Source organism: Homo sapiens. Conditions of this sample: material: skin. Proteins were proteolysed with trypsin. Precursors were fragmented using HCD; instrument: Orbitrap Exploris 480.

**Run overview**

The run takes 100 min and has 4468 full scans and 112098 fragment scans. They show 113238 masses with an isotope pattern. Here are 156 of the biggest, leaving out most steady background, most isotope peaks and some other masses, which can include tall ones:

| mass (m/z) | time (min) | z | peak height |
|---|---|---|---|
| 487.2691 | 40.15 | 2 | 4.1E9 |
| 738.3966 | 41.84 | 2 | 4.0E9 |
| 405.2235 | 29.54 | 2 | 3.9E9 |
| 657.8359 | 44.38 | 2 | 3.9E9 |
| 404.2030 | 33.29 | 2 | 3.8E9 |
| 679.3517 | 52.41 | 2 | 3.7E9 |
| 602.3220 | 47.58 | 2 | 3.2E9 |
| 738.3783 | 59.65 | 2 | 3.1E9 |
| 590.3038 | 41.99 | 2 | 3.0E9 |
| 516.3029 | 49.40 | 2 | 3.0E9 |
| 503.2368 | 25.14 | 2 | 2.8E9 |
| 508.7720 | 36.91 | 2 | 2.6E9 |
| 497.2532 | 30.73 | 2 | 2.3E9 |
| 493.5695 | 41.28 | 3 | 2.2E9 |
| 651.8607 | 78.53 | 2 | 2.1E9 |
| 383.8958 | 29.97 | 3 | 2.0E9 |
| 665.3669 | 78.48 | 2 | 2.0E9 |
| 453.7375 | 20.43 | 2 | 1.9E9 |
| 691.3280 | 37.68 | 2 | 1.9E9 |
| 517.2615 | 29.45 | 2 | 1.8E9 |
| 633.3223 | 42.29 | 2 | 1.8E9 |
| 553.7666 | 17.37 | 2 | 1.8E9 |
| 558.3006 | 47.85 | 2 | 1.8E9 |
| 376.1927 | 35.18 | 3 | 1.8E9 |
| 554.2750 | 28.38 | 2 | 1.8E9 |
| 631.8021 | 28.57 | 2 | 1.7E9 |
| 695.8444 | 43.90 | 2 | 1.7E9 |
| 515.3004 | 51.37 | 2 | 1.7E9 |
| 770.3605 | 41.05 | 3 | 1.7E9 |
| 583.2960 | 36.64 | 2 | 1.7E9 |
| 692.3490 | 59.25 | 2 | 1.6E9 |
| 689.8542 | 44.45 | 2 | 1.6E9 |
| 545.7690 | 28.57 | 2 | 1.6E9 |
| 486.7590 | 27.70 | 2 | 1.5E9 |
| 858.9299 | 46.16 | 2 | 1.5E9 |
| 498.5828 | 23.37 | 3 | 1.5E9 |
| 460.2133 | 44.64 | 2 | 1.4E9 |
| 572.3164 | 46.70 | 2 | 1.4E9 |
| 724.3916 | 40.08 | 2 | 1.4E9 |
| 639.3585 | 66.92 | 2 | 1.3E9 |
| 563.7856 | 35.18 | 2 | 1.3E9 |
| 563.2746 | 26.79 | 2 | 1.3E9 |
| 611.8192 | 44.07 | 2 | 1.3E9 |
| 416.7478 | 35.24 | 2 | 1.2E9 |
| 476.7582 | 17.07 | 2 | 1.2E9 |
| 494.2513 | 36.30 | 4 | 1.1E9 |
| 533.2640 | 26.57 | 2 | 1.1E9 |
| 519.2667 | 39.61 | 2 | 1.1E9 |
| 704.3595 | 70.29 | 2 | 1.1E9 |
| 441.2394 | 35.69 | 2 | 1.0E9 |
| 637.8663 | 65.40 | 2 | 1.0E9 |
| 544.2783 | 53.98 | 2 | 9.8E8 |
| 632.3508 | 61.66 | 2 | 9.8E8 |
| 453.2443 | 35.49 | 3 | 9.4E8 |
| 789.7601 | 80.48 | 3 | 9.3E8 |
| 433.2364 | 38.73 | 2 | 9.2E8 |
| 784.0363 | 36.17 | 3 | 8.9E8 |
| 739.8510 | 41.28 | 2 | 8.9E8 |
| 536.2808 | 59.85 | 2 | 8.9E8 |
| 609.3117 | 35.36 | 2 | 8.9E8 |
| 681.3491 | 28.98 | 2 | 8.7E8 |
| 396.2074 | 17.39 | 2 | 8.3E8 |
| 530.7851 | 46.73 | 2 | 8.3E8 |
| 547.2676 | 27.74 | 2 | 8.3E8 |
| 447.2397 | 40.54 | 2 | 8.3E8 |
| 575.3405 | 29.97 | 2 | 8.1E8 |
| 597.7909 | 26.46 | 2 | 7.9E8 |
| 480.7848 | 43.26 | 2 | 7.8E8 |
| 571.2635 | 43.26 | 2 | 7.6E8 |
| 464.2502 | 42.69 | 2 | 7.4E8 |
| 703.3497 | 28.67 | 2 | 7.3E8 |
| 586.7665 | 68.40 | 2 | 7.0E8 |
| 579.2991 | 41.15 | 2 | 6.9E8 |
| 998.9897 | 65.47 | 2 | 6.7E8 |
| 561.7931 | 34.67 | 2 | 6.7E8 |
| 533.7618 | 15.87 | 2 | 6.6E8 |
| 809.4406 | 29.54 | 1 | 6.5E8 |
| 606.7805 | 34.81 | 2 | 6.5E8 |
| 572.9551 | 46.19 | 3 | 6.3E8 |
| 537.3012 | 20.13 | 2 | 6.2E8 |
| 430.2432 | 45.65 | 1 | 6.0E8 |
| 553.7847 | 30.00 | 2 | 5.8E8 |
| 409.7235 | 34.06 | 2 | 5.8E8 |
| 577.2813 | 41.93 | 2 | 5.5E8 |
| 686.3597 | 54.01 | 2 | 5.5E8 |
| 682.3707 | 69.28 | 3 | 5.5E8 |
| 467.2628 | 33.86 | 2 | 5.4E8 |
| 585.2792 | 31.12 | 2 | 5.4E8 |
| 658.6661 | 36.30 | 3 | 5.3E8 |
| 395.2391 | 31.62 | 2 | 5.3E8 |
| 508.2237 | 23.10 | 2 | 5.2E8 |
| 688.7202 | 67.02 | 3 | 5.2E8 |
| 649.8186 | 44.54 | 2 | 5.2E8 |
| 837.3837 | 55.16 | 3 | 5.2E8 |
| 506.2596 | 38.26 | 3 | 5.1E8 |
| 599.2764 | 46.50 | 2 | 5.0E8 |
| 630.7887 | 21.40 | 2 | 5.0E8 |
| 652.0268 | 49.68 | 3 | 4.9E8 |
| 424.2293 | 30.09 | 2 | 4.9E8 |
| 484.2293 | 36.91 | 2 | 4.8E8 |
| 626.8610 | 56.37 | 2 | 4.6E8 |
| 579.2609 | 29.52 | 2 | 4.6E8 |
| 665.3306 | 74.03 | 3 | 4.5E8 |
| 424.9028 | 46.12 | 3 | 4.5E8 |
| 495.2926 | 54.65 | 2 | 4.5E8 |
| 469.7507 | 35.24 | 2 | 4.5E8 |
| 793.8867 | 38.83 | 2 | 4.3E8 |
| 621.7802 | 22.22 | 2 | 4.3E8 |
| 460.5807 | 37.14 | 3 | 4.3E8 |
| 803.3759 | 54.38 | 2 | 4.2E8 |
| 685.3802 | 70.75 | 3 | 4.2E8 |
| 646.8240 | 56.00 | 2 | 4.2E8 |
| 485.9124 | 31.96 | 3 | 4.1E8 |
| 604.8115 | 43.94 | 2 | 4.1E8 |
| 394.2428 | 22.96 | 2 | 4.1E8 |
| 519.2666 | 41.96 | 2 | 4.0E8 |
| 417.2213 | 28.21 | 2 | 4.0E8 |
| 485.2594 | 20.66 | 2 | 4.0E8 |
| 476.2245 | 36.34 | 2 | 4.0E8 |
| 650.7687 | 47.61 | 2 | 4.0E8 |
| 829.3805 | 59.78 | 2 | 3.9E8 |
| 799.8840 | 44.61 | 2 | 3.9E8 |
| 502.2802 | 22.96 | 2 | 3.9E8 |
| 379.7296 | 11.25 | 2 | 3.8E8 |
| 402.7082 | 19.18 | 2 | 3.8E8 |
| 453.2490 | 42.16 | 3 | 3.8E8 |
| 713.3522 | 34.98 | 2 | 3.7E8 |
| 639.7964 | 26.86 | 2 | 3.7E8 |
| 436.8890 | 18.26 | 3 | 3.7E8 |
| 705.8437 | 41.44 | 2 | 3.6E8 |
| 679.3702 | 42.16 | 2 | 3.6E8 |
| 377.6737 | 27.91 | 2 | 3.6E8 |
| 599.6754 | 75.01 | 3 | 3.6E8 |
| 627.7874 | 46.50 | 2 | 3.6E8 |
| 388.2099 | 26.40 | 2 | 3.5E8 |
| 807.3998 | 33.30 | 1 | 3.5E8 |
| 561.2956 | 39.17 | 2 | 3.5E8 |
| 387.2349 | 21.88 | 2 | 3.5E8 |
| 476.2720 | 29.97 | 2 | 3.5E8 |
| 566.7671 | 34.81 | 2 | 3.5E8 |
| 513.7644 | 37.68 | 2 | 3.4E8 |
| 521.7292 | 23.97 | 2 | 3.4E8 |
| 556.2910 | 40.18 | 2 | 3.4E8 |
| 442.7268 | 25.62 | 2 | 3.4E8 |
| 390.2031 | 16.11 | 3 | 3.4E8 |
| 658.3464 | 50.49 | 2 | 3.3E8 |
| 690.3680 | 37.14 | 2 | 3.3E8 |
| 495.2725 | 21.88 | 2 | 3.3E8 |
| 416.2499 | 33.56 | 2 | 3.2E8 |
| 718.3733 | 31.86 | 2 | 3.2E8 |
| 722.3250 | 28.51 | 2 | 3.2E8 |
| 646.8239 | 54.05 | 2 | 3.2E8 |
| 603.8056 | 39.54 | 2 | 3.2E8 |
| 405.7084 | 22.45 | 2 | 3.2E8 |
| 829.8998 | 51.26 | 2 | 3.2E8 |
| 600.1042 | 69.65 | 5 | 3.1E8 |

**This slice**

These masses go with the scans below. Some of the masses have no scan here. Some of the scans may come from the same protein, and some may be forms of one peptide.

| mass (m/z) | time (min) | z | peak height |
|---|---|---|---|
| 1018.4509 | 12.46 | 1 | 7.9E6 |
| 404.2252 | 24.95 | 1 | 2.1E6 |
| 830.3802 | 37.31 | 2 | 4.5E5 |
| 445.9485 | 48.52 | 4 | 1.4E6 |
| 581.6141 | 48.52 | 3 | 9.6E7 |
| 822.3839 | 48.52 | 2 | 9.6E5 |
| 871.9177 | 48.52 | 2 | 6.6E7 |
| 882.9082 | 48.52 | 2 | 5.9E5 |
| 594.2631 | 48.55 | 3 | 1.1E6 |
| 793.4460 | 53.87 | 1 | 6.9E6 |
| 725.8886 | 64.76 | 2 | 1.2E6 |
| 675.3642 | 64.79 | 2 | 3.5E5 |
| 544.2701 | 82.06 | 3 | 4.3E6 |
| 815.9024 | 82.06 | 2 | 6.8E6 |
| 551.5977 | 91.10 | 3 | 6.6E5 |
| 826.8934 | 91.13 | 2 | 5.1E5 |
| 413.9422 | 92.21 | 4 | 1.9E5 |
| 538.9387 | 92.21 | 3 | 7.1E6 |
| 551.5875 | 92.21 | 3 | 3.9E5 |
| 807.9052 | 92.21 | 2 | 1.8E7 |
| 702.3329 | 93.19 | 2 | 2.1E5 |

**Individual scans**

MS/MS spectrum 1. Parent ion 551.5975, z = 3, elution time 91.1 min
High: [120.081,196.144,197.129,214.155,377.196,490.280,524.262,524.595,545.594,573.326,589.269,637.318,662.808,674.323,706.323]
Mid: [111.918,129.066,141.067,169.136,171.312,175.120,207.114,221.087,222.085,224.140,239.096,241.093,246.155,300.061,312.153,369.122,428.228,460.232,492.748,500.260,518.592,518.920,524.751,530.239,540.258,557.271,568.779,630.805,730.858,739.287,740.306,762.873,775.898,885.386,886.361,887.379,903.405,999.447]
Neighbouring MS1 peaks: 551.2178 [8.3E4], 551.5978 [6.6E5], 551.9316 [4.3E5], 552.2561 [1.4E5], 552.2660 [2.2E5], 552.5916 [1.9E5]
Peak assignments: 175.120 [y1 +R], 246.155 [y2 +A], 377.196 [y3 +M], 490.280 [y4 +L], 637.318 [y5 +M(ox)], 524.751 [y8++ +E(na)FI], 589.269 [y9++ +E], 662.808 [y10++ +F], 706.323 [y11++ +S], 762.873 [y12++ +L], 492.748 [y8-CH4SO++], 557.271 [y9-CH4SO++], 630.805 [y10-CH4SO++], 674.323 [y11-CH4SO++], 224.140 [b2-H2O], 312.153 [b3-NH3], 739.287 [b6-NH3], 885.386 [b7-H2O], 886.361 [b7-NH3], 999.447 [b8-NH3], 214.155 [a2], 545.594 [precursor-H2O+++], 120.081 [Imm-F]
Call: QLSFEEFIM(ox)LMAR plus a sodium ion in place of a proton (+21.982 Da), site not determined
Confidence: 90%
Source protein: Protein S100-A9 (S100A9, P06702)

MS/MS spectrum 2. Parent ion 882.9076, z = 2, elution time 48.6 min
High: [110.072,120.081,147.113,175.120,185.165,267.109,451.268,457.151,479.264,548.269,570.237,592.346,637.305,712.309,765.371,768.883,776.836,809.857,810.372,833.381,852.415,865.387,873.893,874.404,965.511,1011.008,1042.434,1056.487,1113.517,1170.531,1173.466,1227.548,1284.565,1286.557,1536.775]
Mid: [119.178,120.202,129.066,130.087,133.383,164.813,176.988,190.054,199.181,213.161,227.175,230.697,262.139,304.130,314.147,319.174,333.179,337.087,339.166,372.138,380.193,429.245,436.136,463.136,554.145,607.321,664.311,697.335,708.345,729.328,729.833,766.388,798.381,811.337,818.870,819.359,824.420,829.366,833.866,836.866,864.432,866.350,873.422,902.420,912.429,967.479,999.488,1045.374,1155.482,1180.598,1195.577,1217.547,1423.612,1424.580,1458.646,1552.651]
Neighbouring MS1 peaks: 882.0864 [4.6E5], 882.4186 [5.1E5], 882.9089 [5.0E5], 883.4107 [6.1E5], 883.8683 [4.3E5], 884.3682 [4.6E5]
Peak assignments: 147.113 [y1 +K], 262.139 [y2 +D], 333.179 [y3 +A], 548.269 [y5 +TN], 1042.434 [y9], 1173.466 [y10 +M], 1286.557 [y11 +I], 1423.612 [y12 +H], 712.309 [y12++], 1552.651 [y13 +E], 776.836 [y13++], 833.381 [y14++ +I], 213.161 [b2 +VI], 479.264 [b4 +EH], 592.346 [b5 +I], 852.415 [b7 +ME], 1217.547 [b10 +D(na)LD], 809.857 [b14++], 130.087 [y1-NH3], 1155.482 [y10-H2O], 185.165 [a2], 451.268 [a4], 873.893 [precursor-H2O++], 874.404 [precursor-NH3++], 380.193 [IEH internal], 110.072 [Imm-H]
Call: VIEHIMEDLDTNADK with a sodium ion in place of a proton (+21.982 Da); the site is not settled
Confidence: 90%
Source protein: Protein S100-A9 (S100A9, P06702)

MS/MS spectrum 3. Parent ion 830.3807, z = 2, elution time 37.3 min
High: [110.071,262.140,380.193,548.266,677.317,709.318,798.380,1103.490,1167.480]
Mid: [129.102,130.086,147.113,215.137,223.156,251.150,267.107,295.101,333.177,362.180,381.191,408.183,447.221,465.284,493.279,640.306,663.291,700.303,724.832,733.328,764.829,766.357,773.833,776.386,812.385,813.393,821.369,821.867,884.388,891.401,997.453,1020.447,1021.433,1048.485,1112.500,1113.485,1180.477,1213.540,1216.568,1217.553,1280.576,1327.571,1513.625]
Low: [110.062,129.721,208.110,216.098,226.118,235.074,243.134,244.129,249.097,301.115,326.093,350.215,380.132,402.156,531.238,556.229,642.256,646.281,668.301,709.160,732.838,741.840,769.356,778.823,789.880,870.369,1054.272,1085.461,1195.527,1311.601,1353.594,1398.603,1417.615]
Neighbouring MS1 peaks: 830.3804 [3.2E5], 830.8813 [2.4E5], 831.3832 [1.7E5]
Against scan 2, this peptide measures about 105.05 Da lighter. The peaks in common include scan 2's y1, y2, y3 and y5. Shifted by that mass: scan 2's b10 to 1112.500 (b9 here).
Peak assignments: 147.113 [y1 +K], 262.140 [y2 +D], 333.177 [y3 +A], 447.221 [y4 +N], 548.266 [y5 +T], 663.291 [y6 +D], 776.386 [y7 +L], 891.401 [y8 +D], 1020.447 [y9 +E], 1167.480 [y10 +M(ox)], 1280.576 [y11 +I], 1417.615 [y12 +H], 709.318 [y12++], 773.833 [y13++ +E], 243.134 [b2 +IE], 380.193 [b3 +H], 493.279 [b4 +I], 640.306 [b5 +M(ox)], 769.356 [b6 +E], 884.388 [b7 +D], 997.453 [b8 +L], 1112.500 [b9 +D], 1213.540 [b10 +T], 1327.571 [b11 +N], 1398.603 [b12 +A], 1513.625 [b13 +D], 129.102 [y1-H2O], 130.086 [y1-NH3], 244.129 [y2-H2O], 531.238 [y5-NH3], 1103.490 [y10-CH4SO], 1216.568 [y11-CH4SO], 677.317 [y12-CH4SO++], 700.303 [y12-H2O++], 741.840 [y13-CH4SO++], 764.829 [y13-H2O++], 362.180 [b3-H2O], 1195.527 [b10-H2O], 215.137 [a2], 465.284 [a4], 798.380 [precursor-CH4SO++], 821.369 [precursor-H2O++], 821.867 [precursor-NH3++], 216.098 [TN internal], 223.156 [HI-CO internal], 249.097 [EH-H2O internal], 251.150 [HI internal], 267.107 [EH internal], 301.115 [NAD internal], 110.071 [Imm-H]
Call: IEHIM(ox)EDLDTNADK
Confidence: 99%
Source protein: Protein S100-A9 (S100A9, P06702)

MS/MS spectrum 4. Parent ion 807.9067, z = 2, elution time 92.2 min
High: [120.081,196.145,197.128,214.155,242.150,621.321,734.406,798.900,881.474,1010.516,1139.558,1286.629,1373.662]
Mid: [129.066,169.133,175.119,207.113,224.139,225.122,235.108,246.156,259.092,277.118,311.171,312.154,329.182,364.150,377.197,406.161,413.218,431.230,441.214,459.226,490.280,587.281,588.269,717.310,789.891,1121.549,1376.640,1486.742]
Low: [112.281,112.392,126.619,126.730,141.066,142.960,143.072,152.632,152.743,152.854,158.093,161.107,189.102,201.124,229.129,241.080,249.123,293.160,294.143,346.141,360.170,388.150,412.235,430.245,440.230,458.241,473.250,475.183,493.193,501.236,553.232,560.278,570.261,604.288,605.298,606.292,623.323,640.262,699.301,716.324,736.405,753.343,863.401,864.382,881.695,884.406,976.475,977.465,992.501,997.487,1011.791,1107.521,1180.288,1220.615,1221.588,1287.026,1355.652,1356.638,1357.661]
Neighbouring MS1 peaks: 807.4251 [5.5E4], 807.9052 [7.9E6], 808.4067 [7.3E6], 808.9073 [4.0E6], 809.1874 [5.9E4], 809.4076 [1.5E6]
Relative to scan 1, the neutral mass is about 37.97 Da lighter. Shared peaks include that scan's y1, y2, y3 and y4.
Peak assignments: 175.119 [y1 +R], 246.156 [y2 +A], 377.197 [y3 +M], 490.280 [y4 +L], 621.321 [y5 +M], 734.406 [y6 +I], 881.474 [y7 +F], 1010.516 [y8 +E], 1139.558 [y9 +E], 1286.629 [y10 +F], 1373.662 [y11 +S], 1486.742 [y12 +L], 242.150 [b2 +QL], 329.182 [b3 +S], 605.298 [b5 +FE], 158.093 [y1-NH3], 229.129 [y2-NH3], 360.170 [y3-NH3], 473.250 [y4-NH3], 992.501 [y8-H2O], 1121.549 [y9-H2O], 1355.652 [y11-H2O], 1356.638 [y11-NH3], 224.139 [b2-H2O], 225.122 [b2-NH3], 311.171 [b3-H2O], 312.154 [b3-NH3], 458.241 [b4-H2O], 459.226 [b4-NH3], 587.281 [b5-H2O], 588.269 [b5-NH3], 716.324 [b6-H2O], 717.310 [b6-NH3], 863.401 [b7-H2O], 864.382 [b7-NH3], 976.475 [b8-H2O], 977.465 [b8-NH3], 1107.521 [b9-H2O], 1221.588 [b10-NH3], 214.155 [a2], 798.900 [precursor-H2O++], 201.124 [LS internal], 207.113 [SF-CO internal], 235.108 [SF internal], 241.080 [EE-H2O internal], 249.123 [FE-CO internal], 259.092 [EE internal], 277.118 [FE internal], 346.141 [SFE-H2O internal], 364.150 [SFE internal], 388.150 [FEE-H2O internal], 406.161 [FEE internal], 493.193 [SFEE internal], 553.232 [FEEF internal], 120.081 [Imm-F]
Call: QLSFEEFIMLMAR
Confidence: 99%
Source protein: Protein S100-A9 (S100A9, P06702)

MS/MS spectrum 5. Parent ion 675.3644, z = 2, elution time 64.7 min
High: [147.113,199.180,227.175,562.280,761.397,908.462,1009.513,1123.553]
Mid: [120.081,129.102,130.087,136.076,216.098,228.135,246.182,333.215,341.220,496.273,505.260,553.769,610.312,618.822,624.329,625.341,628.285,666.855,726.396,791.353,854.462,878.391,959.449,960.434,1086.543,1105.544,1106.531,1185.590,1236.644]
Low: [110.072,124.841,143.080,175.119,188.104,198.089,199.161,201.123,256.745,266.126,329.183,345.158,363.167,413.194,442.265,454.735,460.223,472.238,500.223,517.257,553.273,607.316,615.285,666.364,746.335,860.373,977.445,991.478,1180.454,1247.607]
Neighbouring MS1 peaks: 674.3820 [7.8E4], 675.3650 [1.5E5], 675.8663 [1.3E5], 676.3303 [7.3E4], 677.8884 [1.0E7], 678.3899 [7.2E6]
Peak assignments: 147.113 [y1 +K], 246.182 [y2 +V], 333.215 [y3 +S], 496.273 [y4 +Y], 624.329 [y5 +Q], 761.397 [y6 +H], 908.462 [y7 +F], 454.735 [y7++], 1009.513 [y8 +T], 505.260 [y8++], 1123.553 [y9 +N], 562.280 [y9++], 1236.644 [y10 +I], 618.822 [y10++], 227.175 [b2 +II], 341.220 [b3 +N], 442.265 [b4 +T], 726.396 [b6 +FH], 854.462 [b7 +Q], 129.102 [y1-H2O], 130.087 [y1-NH3], 607.316 [y5-NH3], 1105.544 [y9-H2O], 1106.531 [y9-NH3], 553.273 [y9-H2O++], 553.769 [y9-NH3++], 610.312 [y10-NH3++], 1086.543 [b9-H2O], 1185.590 [b10-H2O], 199.180 [a2], 666.364 [precursor-H2O++], 666.855 [precursor-NH3++], 188.104 [NT-CO internal], 198.089 [NT-H2O internal], 216.098 [NT internal], 228.135 [IN internal], 266.126 [HQ internal], 329.183 [INT internal], 345.158 [NTF-H2O internal], 363.167 [NTF internal], 413.194 [FHQ internal], 500.223 [NTFH internal], 110.072 [Imm-H], 120.081 [Imm-F], 136.076 [Imm-Y]
Call: IINTFHQYSVK
Confidence: 99%
Source protein: Protein S100-A9 (S100A9, P06702)

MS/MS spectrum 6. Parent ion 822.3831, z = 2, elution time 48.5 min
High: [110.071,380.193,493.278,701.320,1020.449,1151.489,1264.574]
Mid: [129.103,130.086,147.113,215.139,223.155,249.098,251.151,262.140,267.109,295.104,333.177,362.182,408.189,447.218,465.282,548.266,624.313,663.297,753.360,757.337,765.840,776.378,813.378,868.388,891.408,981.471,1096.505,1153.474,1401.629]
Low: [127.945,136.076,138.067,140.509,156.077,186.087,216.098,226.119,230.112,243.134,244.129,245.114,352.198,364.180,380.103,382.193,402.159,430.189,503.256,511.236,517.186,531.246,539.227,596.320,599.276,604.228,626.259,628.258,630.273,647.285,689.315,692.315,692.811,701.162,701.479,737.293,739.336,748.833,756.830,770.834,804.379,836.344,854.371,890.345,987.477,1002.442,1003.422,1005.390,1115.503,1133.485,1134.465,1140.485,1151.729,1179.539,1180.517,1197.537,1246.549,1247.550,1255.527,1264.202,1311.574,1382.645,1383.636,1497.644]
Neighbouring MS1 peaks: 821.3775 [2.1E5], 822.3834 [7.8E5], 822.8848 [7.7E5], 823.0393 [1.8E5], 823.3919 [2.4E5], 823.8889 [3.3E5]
Compared with scan 3, the neutral mass is about 16.00 Da lighter. The peaks in common include scan 3's y2, y3, y4, y5, y6, y7, y8 and y9. Moved by the same mass: that scan's b5 to 624.313, b6 to 753.360, b7 to 868.388, b8 to 981.471, b9 to 1096.505.
Peak assignments: 147.113 [y1 +K], 262.140 [y2 +D], 333.177 [y3 +A], 447.218 [y4 +N], 548.266 [y5 +T], 663.297 [y6 +D], 776.378 [y7 +L], 891.408 [y8 +D], 1020.449 [y9 +E], 1151.489 [y10 +M], 1264.574 [y11 +I], 1401.629 [y12 +H], 701.320 [y12++], 765.840 [y13++ +E], 243.134 [b2 +IE], 380.193 [b3 +H], 493.278 [b4 +I], 624.313 [b5 +M], 753.360 [b6 +E], 868.388 [b7 +D], 981.471 [b8 +L], 1096.505 [b9 +D], 1197.537 [b10 +T], 599.276 [b10++], 1311.574 [b11 +N], 1497.644 [b13 +AD], 129.103 [y1-H2O], 130.086 [y1-NH3], 244.129 [y2-H2O], 245.114 [y2-NH3], 430.189 [y4-NH3], 531.246 [y5-NH3], 1002.442 [y9-H2O], 1003.422 [y9-NH3], 1133.485 [y10-H2O], 1134.465 [y10-NH3], 1246.549 [y11-H2O], 1247.550 [y11-NH3], 1383.636 [y12-H2O], 692.315 [y12-H2O++], 692.811 [y12-NH3++], 756.830 [y13-H2O++], 757.337 [y13-NH3++], 362.182 [b3-H2O], 1179.539 [b10-H2O], 647.285 [b11-H2O++], 215.139 [a2], 352.198 [a3], 465.282 [a4], 596.320 [a5], 813.378 [precursor-H2O++], 186.087 [NA internal], 216.098 [TN internal], 223.155 [HI-CO internal], 249.098 [EH-H2O internal], 251.151 [HI internal], 267.109 [EH internal], 382.193 [HIM internal], 402.159 [DTNA internal], 511.236 [EHIM internal], 110.071 [Imm-H]
Call: IEHIMEDLDTNADK
Confidence: 99%
Source protein: Protein S100-A9 (S100A9, P06702)

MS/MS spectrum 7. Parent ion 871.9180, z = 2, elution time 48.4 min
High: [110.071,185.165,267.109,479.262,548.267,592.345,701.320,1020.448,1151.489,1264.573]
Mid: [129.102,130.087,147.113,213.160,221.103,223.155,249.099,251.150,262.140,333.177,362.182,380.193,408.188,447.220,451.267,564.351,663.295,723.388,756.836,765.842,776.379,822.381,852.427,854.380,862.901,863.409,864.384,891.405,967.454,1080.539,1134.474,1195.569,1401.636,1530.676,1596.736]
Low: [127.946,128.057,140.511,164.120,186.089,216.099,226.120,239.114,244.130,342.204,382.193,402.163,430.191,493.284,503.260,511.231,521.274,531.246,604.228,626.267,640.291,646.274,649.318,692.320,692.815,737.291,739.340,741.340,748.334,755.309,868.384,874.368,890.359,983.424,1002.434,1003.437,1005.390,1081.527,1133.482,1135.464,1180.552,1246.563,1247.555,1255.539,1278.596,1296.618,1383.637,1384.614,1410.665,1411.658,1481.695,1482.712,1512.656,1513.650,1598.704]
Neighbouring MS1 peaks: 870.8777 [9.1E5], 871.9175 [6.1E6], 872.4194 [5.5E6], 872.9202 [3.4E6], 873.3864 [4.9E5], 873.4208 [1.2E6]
Against scan 2, the neutral mass is about 21.98 Da lighter. Recurring here: scan 2's b2, b4, b5, b7, y1, y2, y3 and y5. Moved by the same mass: that scan's b10 to 1195.569, y9 to 1020.448, y10 to 1151.489, y11 to 1264.573, y12 to 1401.636.
Peak assignments: 147.113 [y1 +K], 262.140 [y2 +D], 333.177 [y3 +A], 447.220 [y4 +N], 548.267 [y5 +T], 663.295 [y6 +D], 776.379 [y7 +L], 891.405 [y8 +D], 1020.448 [y9 +E], 1151.489 [y10 +M], 1264.573 [y11 +I], 1401.636 [y12 +H], 701.320 [y12++], 1530.676 [y13 +E], 765.842 [y13++], 822.381 [y14++ +I], 213.160 [b2 +VI], 342.204 [b3 +E], 479.262 [b4 +H], 592.345 [b5 +I], 723.388 [b6 +M], 852.427 [b7 +E], 967.454 [b8 +D], 1080.539 [b9 +L], 1195.569 [b10 +D], 1296.618 [b11 +T], 1410.665 [b12 +N], 1481.695 [b13 +A], 1596.736 [b14 +D], 129.102 [y1-H2O], 130.087 [y1-NH3], 244.130 [y2-H2O], 430.191 [y4-NH3], 531.246 [y5-NH3], 646.274 [y6-NH3], 1002.434 [y9-H2O], 1133.482 [y10-H2O], 1246.563 [y11-H2O], 1247.555 [y11-NH3], 1384.614 [y12-NH3], 692.320 [y12-H2O++], 1512.656 [y13-H2O], 1513.650 [y13-NH3], 756.836 [y13-H2O++], 1278.596 [b11-H2O], 185.165 [a2], 451.267 [a4], 564.351 [a5], 863.409 [precursor-NH3++], 186.089 [NA internal], 216.099 [TN internal], 223.155 [HI-CO internal], 239.114 [EH-CO internal], 249.099 [EH-H2O internal], 251.150 [HI internal], 267.109 [EH internal], 362.182 [IEH-H2O internal], 380.193 [IEH internal], 382.193 [HIM internal], 402.163 [DTNA internal], 511.231 [EHIM internal], 110.071 [Imm-H], 1003.437 [y9-H2O iso1], 1411.658 [b12 iso1]
Call: VIEHIMEDLDTNADK
Confidence: 99%
Source protein: Protein S100-A9 (S100A9, P06702)

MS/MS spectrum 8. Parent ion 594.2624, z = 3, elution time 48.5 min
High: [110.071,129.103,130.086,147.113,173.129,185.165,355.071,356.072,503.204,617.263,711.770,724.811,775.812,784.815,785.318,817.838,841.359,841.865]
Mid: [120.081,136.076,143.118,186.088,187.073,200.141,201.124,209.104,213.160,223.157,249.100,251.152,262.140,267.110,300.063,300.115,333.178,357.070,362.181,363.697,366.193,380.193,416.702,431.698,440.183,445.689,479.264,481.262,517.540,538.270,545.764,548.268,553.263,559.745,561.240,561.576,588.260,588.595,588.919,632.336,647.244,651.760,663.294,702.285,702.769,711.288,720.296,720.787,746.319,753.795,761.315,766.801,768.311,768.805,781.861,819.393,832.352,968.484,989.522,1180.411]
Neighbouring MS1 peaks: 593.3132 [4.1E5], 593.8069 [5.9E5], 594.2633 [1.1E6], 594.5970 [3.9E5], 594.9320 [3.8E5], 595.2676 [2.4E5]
Compared with scan 7, the neutral mass is about 37.94 Da heavier. Shared peaks include that scan's b2, b4, y1, y2, y3, y5 and y6. Shifted by that mass, divided by the ion's charge: that scan's y12++ to 720.296, y13++ to 784.815, y14++ to 841.359.
Peak assignments: 147.113 [y1 +K], 262.140 [y2 +D], 333.178 [y3 +A], 548.268 [y5 +TN], 663.294 [y6 +D], 651.760 [y11++], 720.296 [y12++ +H], 784.815 [y13++ +E], 841.359 [y14++ +I], 561.240 [y14+++], 213.160 [b2 +VI], 479.264 [b4 +EH], 445.689 [b7++ +IME(ca)], 503.204 [b8++ +D], 559.745 [b9++ +L], 617.263 [b10++ +D], 724.811 [b12++ +TN], 817.838 [b14++ +AD], 129.103 [y1-H2O], 130.086 [y1-NH3], 711.288 [y12-H2O++], 711.770 [y12-NH3++], 775.812 [y13-H2O++], 832.352 [y14-H2O++], 185.165 [a2], 588.260 [precursor-H2O+++], 588.595 [precursor-NH3+++], 186.088 [NA internal], 187.073 [AD internal], 223.157 [HI-CO internal], 249.100 [EH-H2O internal], 251.152 [HI internal], 267.110 [EH internal], 362.181 [IEH-H2O internal], 380.193 [IEH internal], 110.071 [Imm-H], 561.576 [y14+++ iso1], 785.318 [y13++ iso1], 841.865 [y14++ iso1]
Call: VIEHIMEDLDTNADK + a calcium ion in place of two protons (+37.947 Da) (site open)
Confidence: 90%
Source protein: Protein S100-A9 (S100A9, P06702)

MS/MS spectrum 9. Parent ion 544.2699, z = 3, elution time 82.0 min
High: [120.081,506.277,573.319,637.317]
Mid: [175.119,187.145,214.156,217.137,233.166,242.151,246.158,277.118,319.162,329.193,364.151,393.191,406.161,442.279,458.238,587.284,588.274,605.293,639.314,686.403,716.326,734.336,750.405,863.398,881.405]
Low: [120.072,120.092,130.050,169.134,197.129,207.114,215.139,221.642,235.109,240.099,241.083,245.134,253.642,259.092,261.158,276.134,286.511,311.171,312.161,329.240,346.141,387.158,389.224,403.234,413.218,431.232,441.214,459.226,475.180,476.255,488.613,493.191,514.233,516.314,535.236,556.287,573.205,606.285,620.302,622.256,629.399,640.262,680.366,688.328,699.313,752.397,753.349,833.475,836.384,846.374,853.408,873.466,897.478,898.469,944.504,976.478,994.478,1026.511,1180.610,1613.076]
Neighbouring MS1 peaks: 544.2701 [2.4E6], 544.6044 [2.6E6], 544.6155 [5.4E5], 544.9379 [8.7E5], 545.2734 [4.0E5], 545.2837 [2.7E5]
Compared with scan 4, this peptide measures about 15.99 Da heavier. Recurring here: scan 4's b2, b5, y1 and y2. Moved by the same mass: scan 4's y3 to 393.191, y4 to 506.277, y5 to 637.317, y6 to 750.405, y7 to 897.478.
Peak assignments: 175.119 [y1 +R], 246.158 [y2 +A], 393.191 [y3 +M(ox)], 506.277 [y4 +L], 253.642 [y4++], 637.317 [y5 +M], 319.162 [y5++], 750.405 [y6 +I], 897.478 [y7 +F], 1026.511 [y8 +E], 242.151 [b2 +QL], 476.255 [b4 +SF], 605.293 [b5 +E], 734.336 [b6 +E], 881.405 [b7 +F], 329.193 [y3-CH4SO], 442.279 [y4-CH4SO], 221.642 [y4-CH4SO++], 573.319 [y5-CH4SO], 686.403 [y6-CH4SO], 833.475 [y7-CH4SO], 311.171 [b3-H2O], 458.238 [b4-H2O], 459.226 [b4-NH3], 587.284 [b5-H2O], 716.326 [b6-H2O], 863.398 [b7-H2O], 976.478 [b8-H2O], 214.156 [a2], 853.408 [a7], 207.114 [SF-CO internal], 217.137 [IM-CO internal], 233.166 [FI-CO internal], 235.109 [SF internal], 241.083 [EE-H2O internal], 245.134 [IM internal], 259.092 [EE internal], 261.158 [FI internal], 277.118 [FE internal], 346.141 [SFE-H2O internal], 364.151 [SFE internal], 406.161 [FEE internal], 493.191 [SFEE internal], 120.081 [Imm-F]
Call: QLSFEEFIMLM(ox)AR
Confidence: 99%
Source protein: Protein S100-A9 (S100A9, P06702)

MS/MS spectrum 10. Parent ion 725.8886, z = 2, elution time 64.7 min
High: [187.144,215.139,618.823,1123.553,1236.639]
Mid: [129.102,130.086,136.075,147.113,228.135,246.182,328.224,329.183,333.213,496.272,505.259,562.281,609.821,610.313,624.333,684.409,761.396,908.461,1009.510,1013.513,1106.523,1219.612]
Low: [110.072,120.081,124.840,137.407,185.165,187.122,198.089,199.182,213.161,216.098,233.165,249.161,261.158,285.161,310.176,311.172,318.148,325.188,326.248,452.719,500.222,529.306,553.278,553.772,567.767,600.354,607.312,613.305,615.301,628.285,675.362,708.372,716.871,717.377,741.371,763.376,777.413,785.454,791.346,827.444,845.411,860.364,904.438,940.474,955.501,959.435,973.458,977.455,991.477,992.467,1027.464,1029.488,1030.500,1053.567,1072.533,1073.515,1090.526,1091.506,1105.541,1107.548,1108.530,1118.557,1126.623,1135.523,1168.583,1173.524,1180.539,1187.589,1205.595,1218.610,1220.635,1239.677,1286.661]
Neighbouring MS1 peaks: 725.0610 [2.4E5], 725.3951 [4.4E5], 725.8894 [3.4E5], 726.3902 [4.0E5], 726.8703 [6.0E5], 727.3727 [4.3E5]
Against scan 5, the neutral mass is about 101.05 Da heavier. Recurring here: that scan's y6, y7, y8, y8++, y9, y9++, y10 and y10++. Moved by the same mass: that scan's b2 to 328.224 (b3 here), b6 to 827.444 (b7 here), b7 to 955.501 (b8 here).
Peak assignments: 147.113 [y1 +K], 246.182 [y2 +V], 333.213 [y3 +S], 496.272 [y4 +Y], 624.333 [y5 +Q], 761.396 [y6 +H], 908.461 [y7 +F], 1009.510 [y8 +T], 505.259 [y8++], 1123.553 [y9 +N], 562.281 [y9++], 1236.639 [y10 +I], 618.823 [y10++], 675.362 [y11++ +I], 215.139 [b2 +TI], 328.224 [b3 +I], 827.444 [b7], 955.501 [b8 +Q], 1118.557 [b9 +Y], 1205.595 [b10 +S], 129.102 [y1-H2O], 130.086 [y1-NH3], 607.312 [y5-NH3], 1105.541 [y9-H2O], 1106.523 [y9-NH3], 553.278 [y9-H2O++], 553.772 [y9-NH3++], 1219.612 [y10-NH3], 609.821 [y10-H2O++], 610.313 [y10-NH3++], 1187.589 [b10-H2O], 1286.661 [b11-H2O], 187.144 [a2], 717.377 [precursor-NH3++], 198.089 [NT-H2O internal], 216.098 [NT internal], 228.135 [IN internal], 311.172 [INT-H2O internal], 329.183 [INT internal], 500.222 [NTFH internal], 110.072 [Imm-H], 120.081 [Imm-F], 136.075 [Imm-Y]
Call: TIINTFHQYSVK
Confidence: 99%
Source protein: Protein S100-A9 (S100A9, P06702)

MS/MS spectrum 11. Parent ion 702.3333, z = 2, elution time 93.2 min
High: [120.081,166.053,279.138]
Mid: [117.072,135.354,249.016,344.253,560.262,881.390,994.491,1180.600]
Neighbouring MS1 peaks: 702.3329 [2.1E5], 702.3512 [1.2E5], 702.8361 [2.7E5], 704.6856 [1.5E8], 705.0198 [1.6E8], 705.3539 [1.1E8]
Compared with scan 9, the neutral mass is about 227.14 Da lighter. Recurring here: scan 9's b7. Moved by the same mass: that scan's y3 to 166.053 (y1 here), y4 to 279.138 (y2 here).
Peak assignments: 166.053 [y1 +M(ox)], 279.138 [y2 +L], 881.390 [b7], 994.491 [b8 +I], 120.081 [Imm-F]
Call: QLSFEEFIMLM(ox)
Confidence: 90%
Source protein: Protein S100-A9 (S100A9, P06702)

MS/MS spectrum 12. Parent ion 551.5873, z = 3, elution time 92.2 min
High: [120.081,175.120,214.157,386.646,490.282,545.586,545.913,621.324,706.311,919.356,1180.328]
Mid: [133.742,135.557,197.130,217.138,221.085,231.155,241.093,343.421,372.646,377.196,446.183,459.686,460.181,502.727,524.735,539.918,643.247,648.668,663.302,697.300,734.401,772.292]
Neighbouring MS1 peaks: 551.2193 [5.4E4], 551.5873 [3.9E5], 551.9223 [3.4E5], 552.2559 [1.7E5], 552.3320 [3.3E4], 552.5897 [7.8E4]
Relative to scan 4, this peptide measures about 37.94 Da heavier. Shared peaks include that scan's y1, y3, y4, y5 and y6.
Peak assignments: 175.120 [y1 +R], 377.196 [y3 +MA], 490.282 [y4 +L], 621.324 [y5 +M], 734.401 [y6 +I], 524.735 [y8++ +E(ca)F], 706.311 [y11++ +SFE], 772.292 [b6], 919.356 [b7 +F], 697.300 [y11-H2O++], 214.157 [a2], 545.586 [precursor-H2O+++], 545.913 [precursor-NH3+++], 120.081 [Imm-F]
Call: QLSFEEFIMLMAR and a calcium ion in place of two protons (+37.947 Da), position not fixed by the fragments
Confidence: 90%
Source protein: Protein S100-A9 (S100A9, P06702)

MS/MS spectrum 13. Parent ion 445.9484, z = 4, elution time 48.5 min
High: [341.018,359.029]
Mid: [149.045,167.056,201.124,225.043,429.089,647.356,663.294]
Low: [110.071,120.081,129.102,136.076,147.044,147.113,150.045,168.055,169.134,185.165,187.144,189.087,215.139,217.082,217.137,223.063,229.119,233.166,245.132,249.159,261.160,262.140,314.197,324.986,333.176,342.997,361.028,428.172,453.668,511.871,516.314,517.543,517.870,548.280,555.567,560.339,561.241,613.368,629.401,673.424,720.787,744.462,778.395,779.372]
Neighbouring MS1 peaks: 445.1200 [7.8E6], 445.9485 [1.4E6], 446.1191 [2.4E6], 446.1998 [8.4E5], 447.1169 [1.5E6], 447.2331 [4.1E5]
Peak assignments: 147.113 [y1 +K], 262.140 [y2 +D], 333.176 [y3 +A], 663.294 [y6 +DTN], 561.241 [y14+++], 129.102 [y1-H2O], 185.165 [a2], 110.071 [Imm-H]
Call: VIEHIMEDLDTNADK plus a calcium ion in place of two protons (+37.947 Da), site not determined
Confidence: 40%
Source protein: Protein S100-A9 (S100A9, P06702), if the peptide is right

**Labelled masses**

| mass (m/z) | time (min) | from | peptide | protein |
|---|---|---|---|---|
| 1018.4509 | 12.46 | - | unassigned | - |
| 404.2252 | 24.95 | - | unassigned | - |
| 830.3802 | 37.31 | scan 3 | IEHIM(ox)EDLDTNADK | S100A9 |
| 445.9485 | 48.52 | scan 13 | VIEHIMEDLDTNADK with a calcium ion in place of two protons (+37.947 Da) (unlocalised) (only a guess) | S100A9, if the peptide is right |
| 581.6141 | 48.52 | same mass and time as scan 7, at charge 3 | VIEHIMEDLDTNADK | S100A9 |
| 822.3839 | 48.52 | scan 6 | IEHIMEDLDTNADK | S100A9 |
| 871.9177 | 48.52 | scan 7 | VIEHIMEDLDTNADK | S100A9 |
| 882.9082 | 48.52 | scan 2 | VIEHIMEDLDTNADK and a sodium ion in place of a proton (+21.982 Da), position not fixed by the fragments | S100A9 |
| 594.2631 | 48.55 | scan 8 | VIEHIMEDLDTNADK with a calcium ion in place of two protons (+37.947 Da); the site is not settled | S100A9 |
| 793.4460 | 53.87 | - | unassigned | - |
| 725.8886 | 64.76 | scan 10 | TIINTFHQYSVK | S100A9 |
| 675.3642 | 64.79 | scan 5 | IINTFHQYSVK | S100A9 |
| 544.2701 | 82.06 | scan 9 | QLSFEEFIMLM(ox)AR | S100A9 |
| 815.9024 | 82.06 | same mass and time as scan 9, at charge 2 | QLSFEEFIMLM(ox)AR | S100A9 |
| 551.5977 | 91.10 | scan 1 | QLSFEEFIM(ox)LMAR + a sodium ion in place of a proton (+21.982 Da) (site open) | S100A9 |
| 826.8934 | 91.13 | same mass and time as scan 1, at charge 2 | QLSFEEFIM(ox)LMAR and a sodium ion in place of a proton (+21.982 Da), position not fixed by the fragments | S100A9 |
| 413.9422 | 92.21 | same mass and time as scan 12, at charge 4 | QLSFEEFIMLMAR with a calcium ion in place of two protons (+37.947 Da) (unlocalised) | S100A9 |
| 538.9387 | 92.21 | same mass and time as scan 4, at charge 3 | QLSFEEFIMLMAR | S100A9 |
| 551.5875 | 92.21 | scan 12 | QLSFEEFIMLMAR + a calcium ion in place of two protons (+37.947 Da) (site open) | S100A9 |
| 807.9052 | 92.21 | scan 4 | QLSFEEFIMLMAR | S100A9 |
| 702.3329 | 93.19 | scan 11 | QLSFEEFIMLM(ox) | S100A9 |

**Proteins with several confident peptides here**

- Scans 1, 2, 3, 4, 5, 6, 7, 8, 9, 10, 11 and 12: 6 peptides of Protein S100-A9 (S100A9, P06702). These scans cover residues 14-25 and 58-85 of its 114 residues. Scan 13 may belong here too.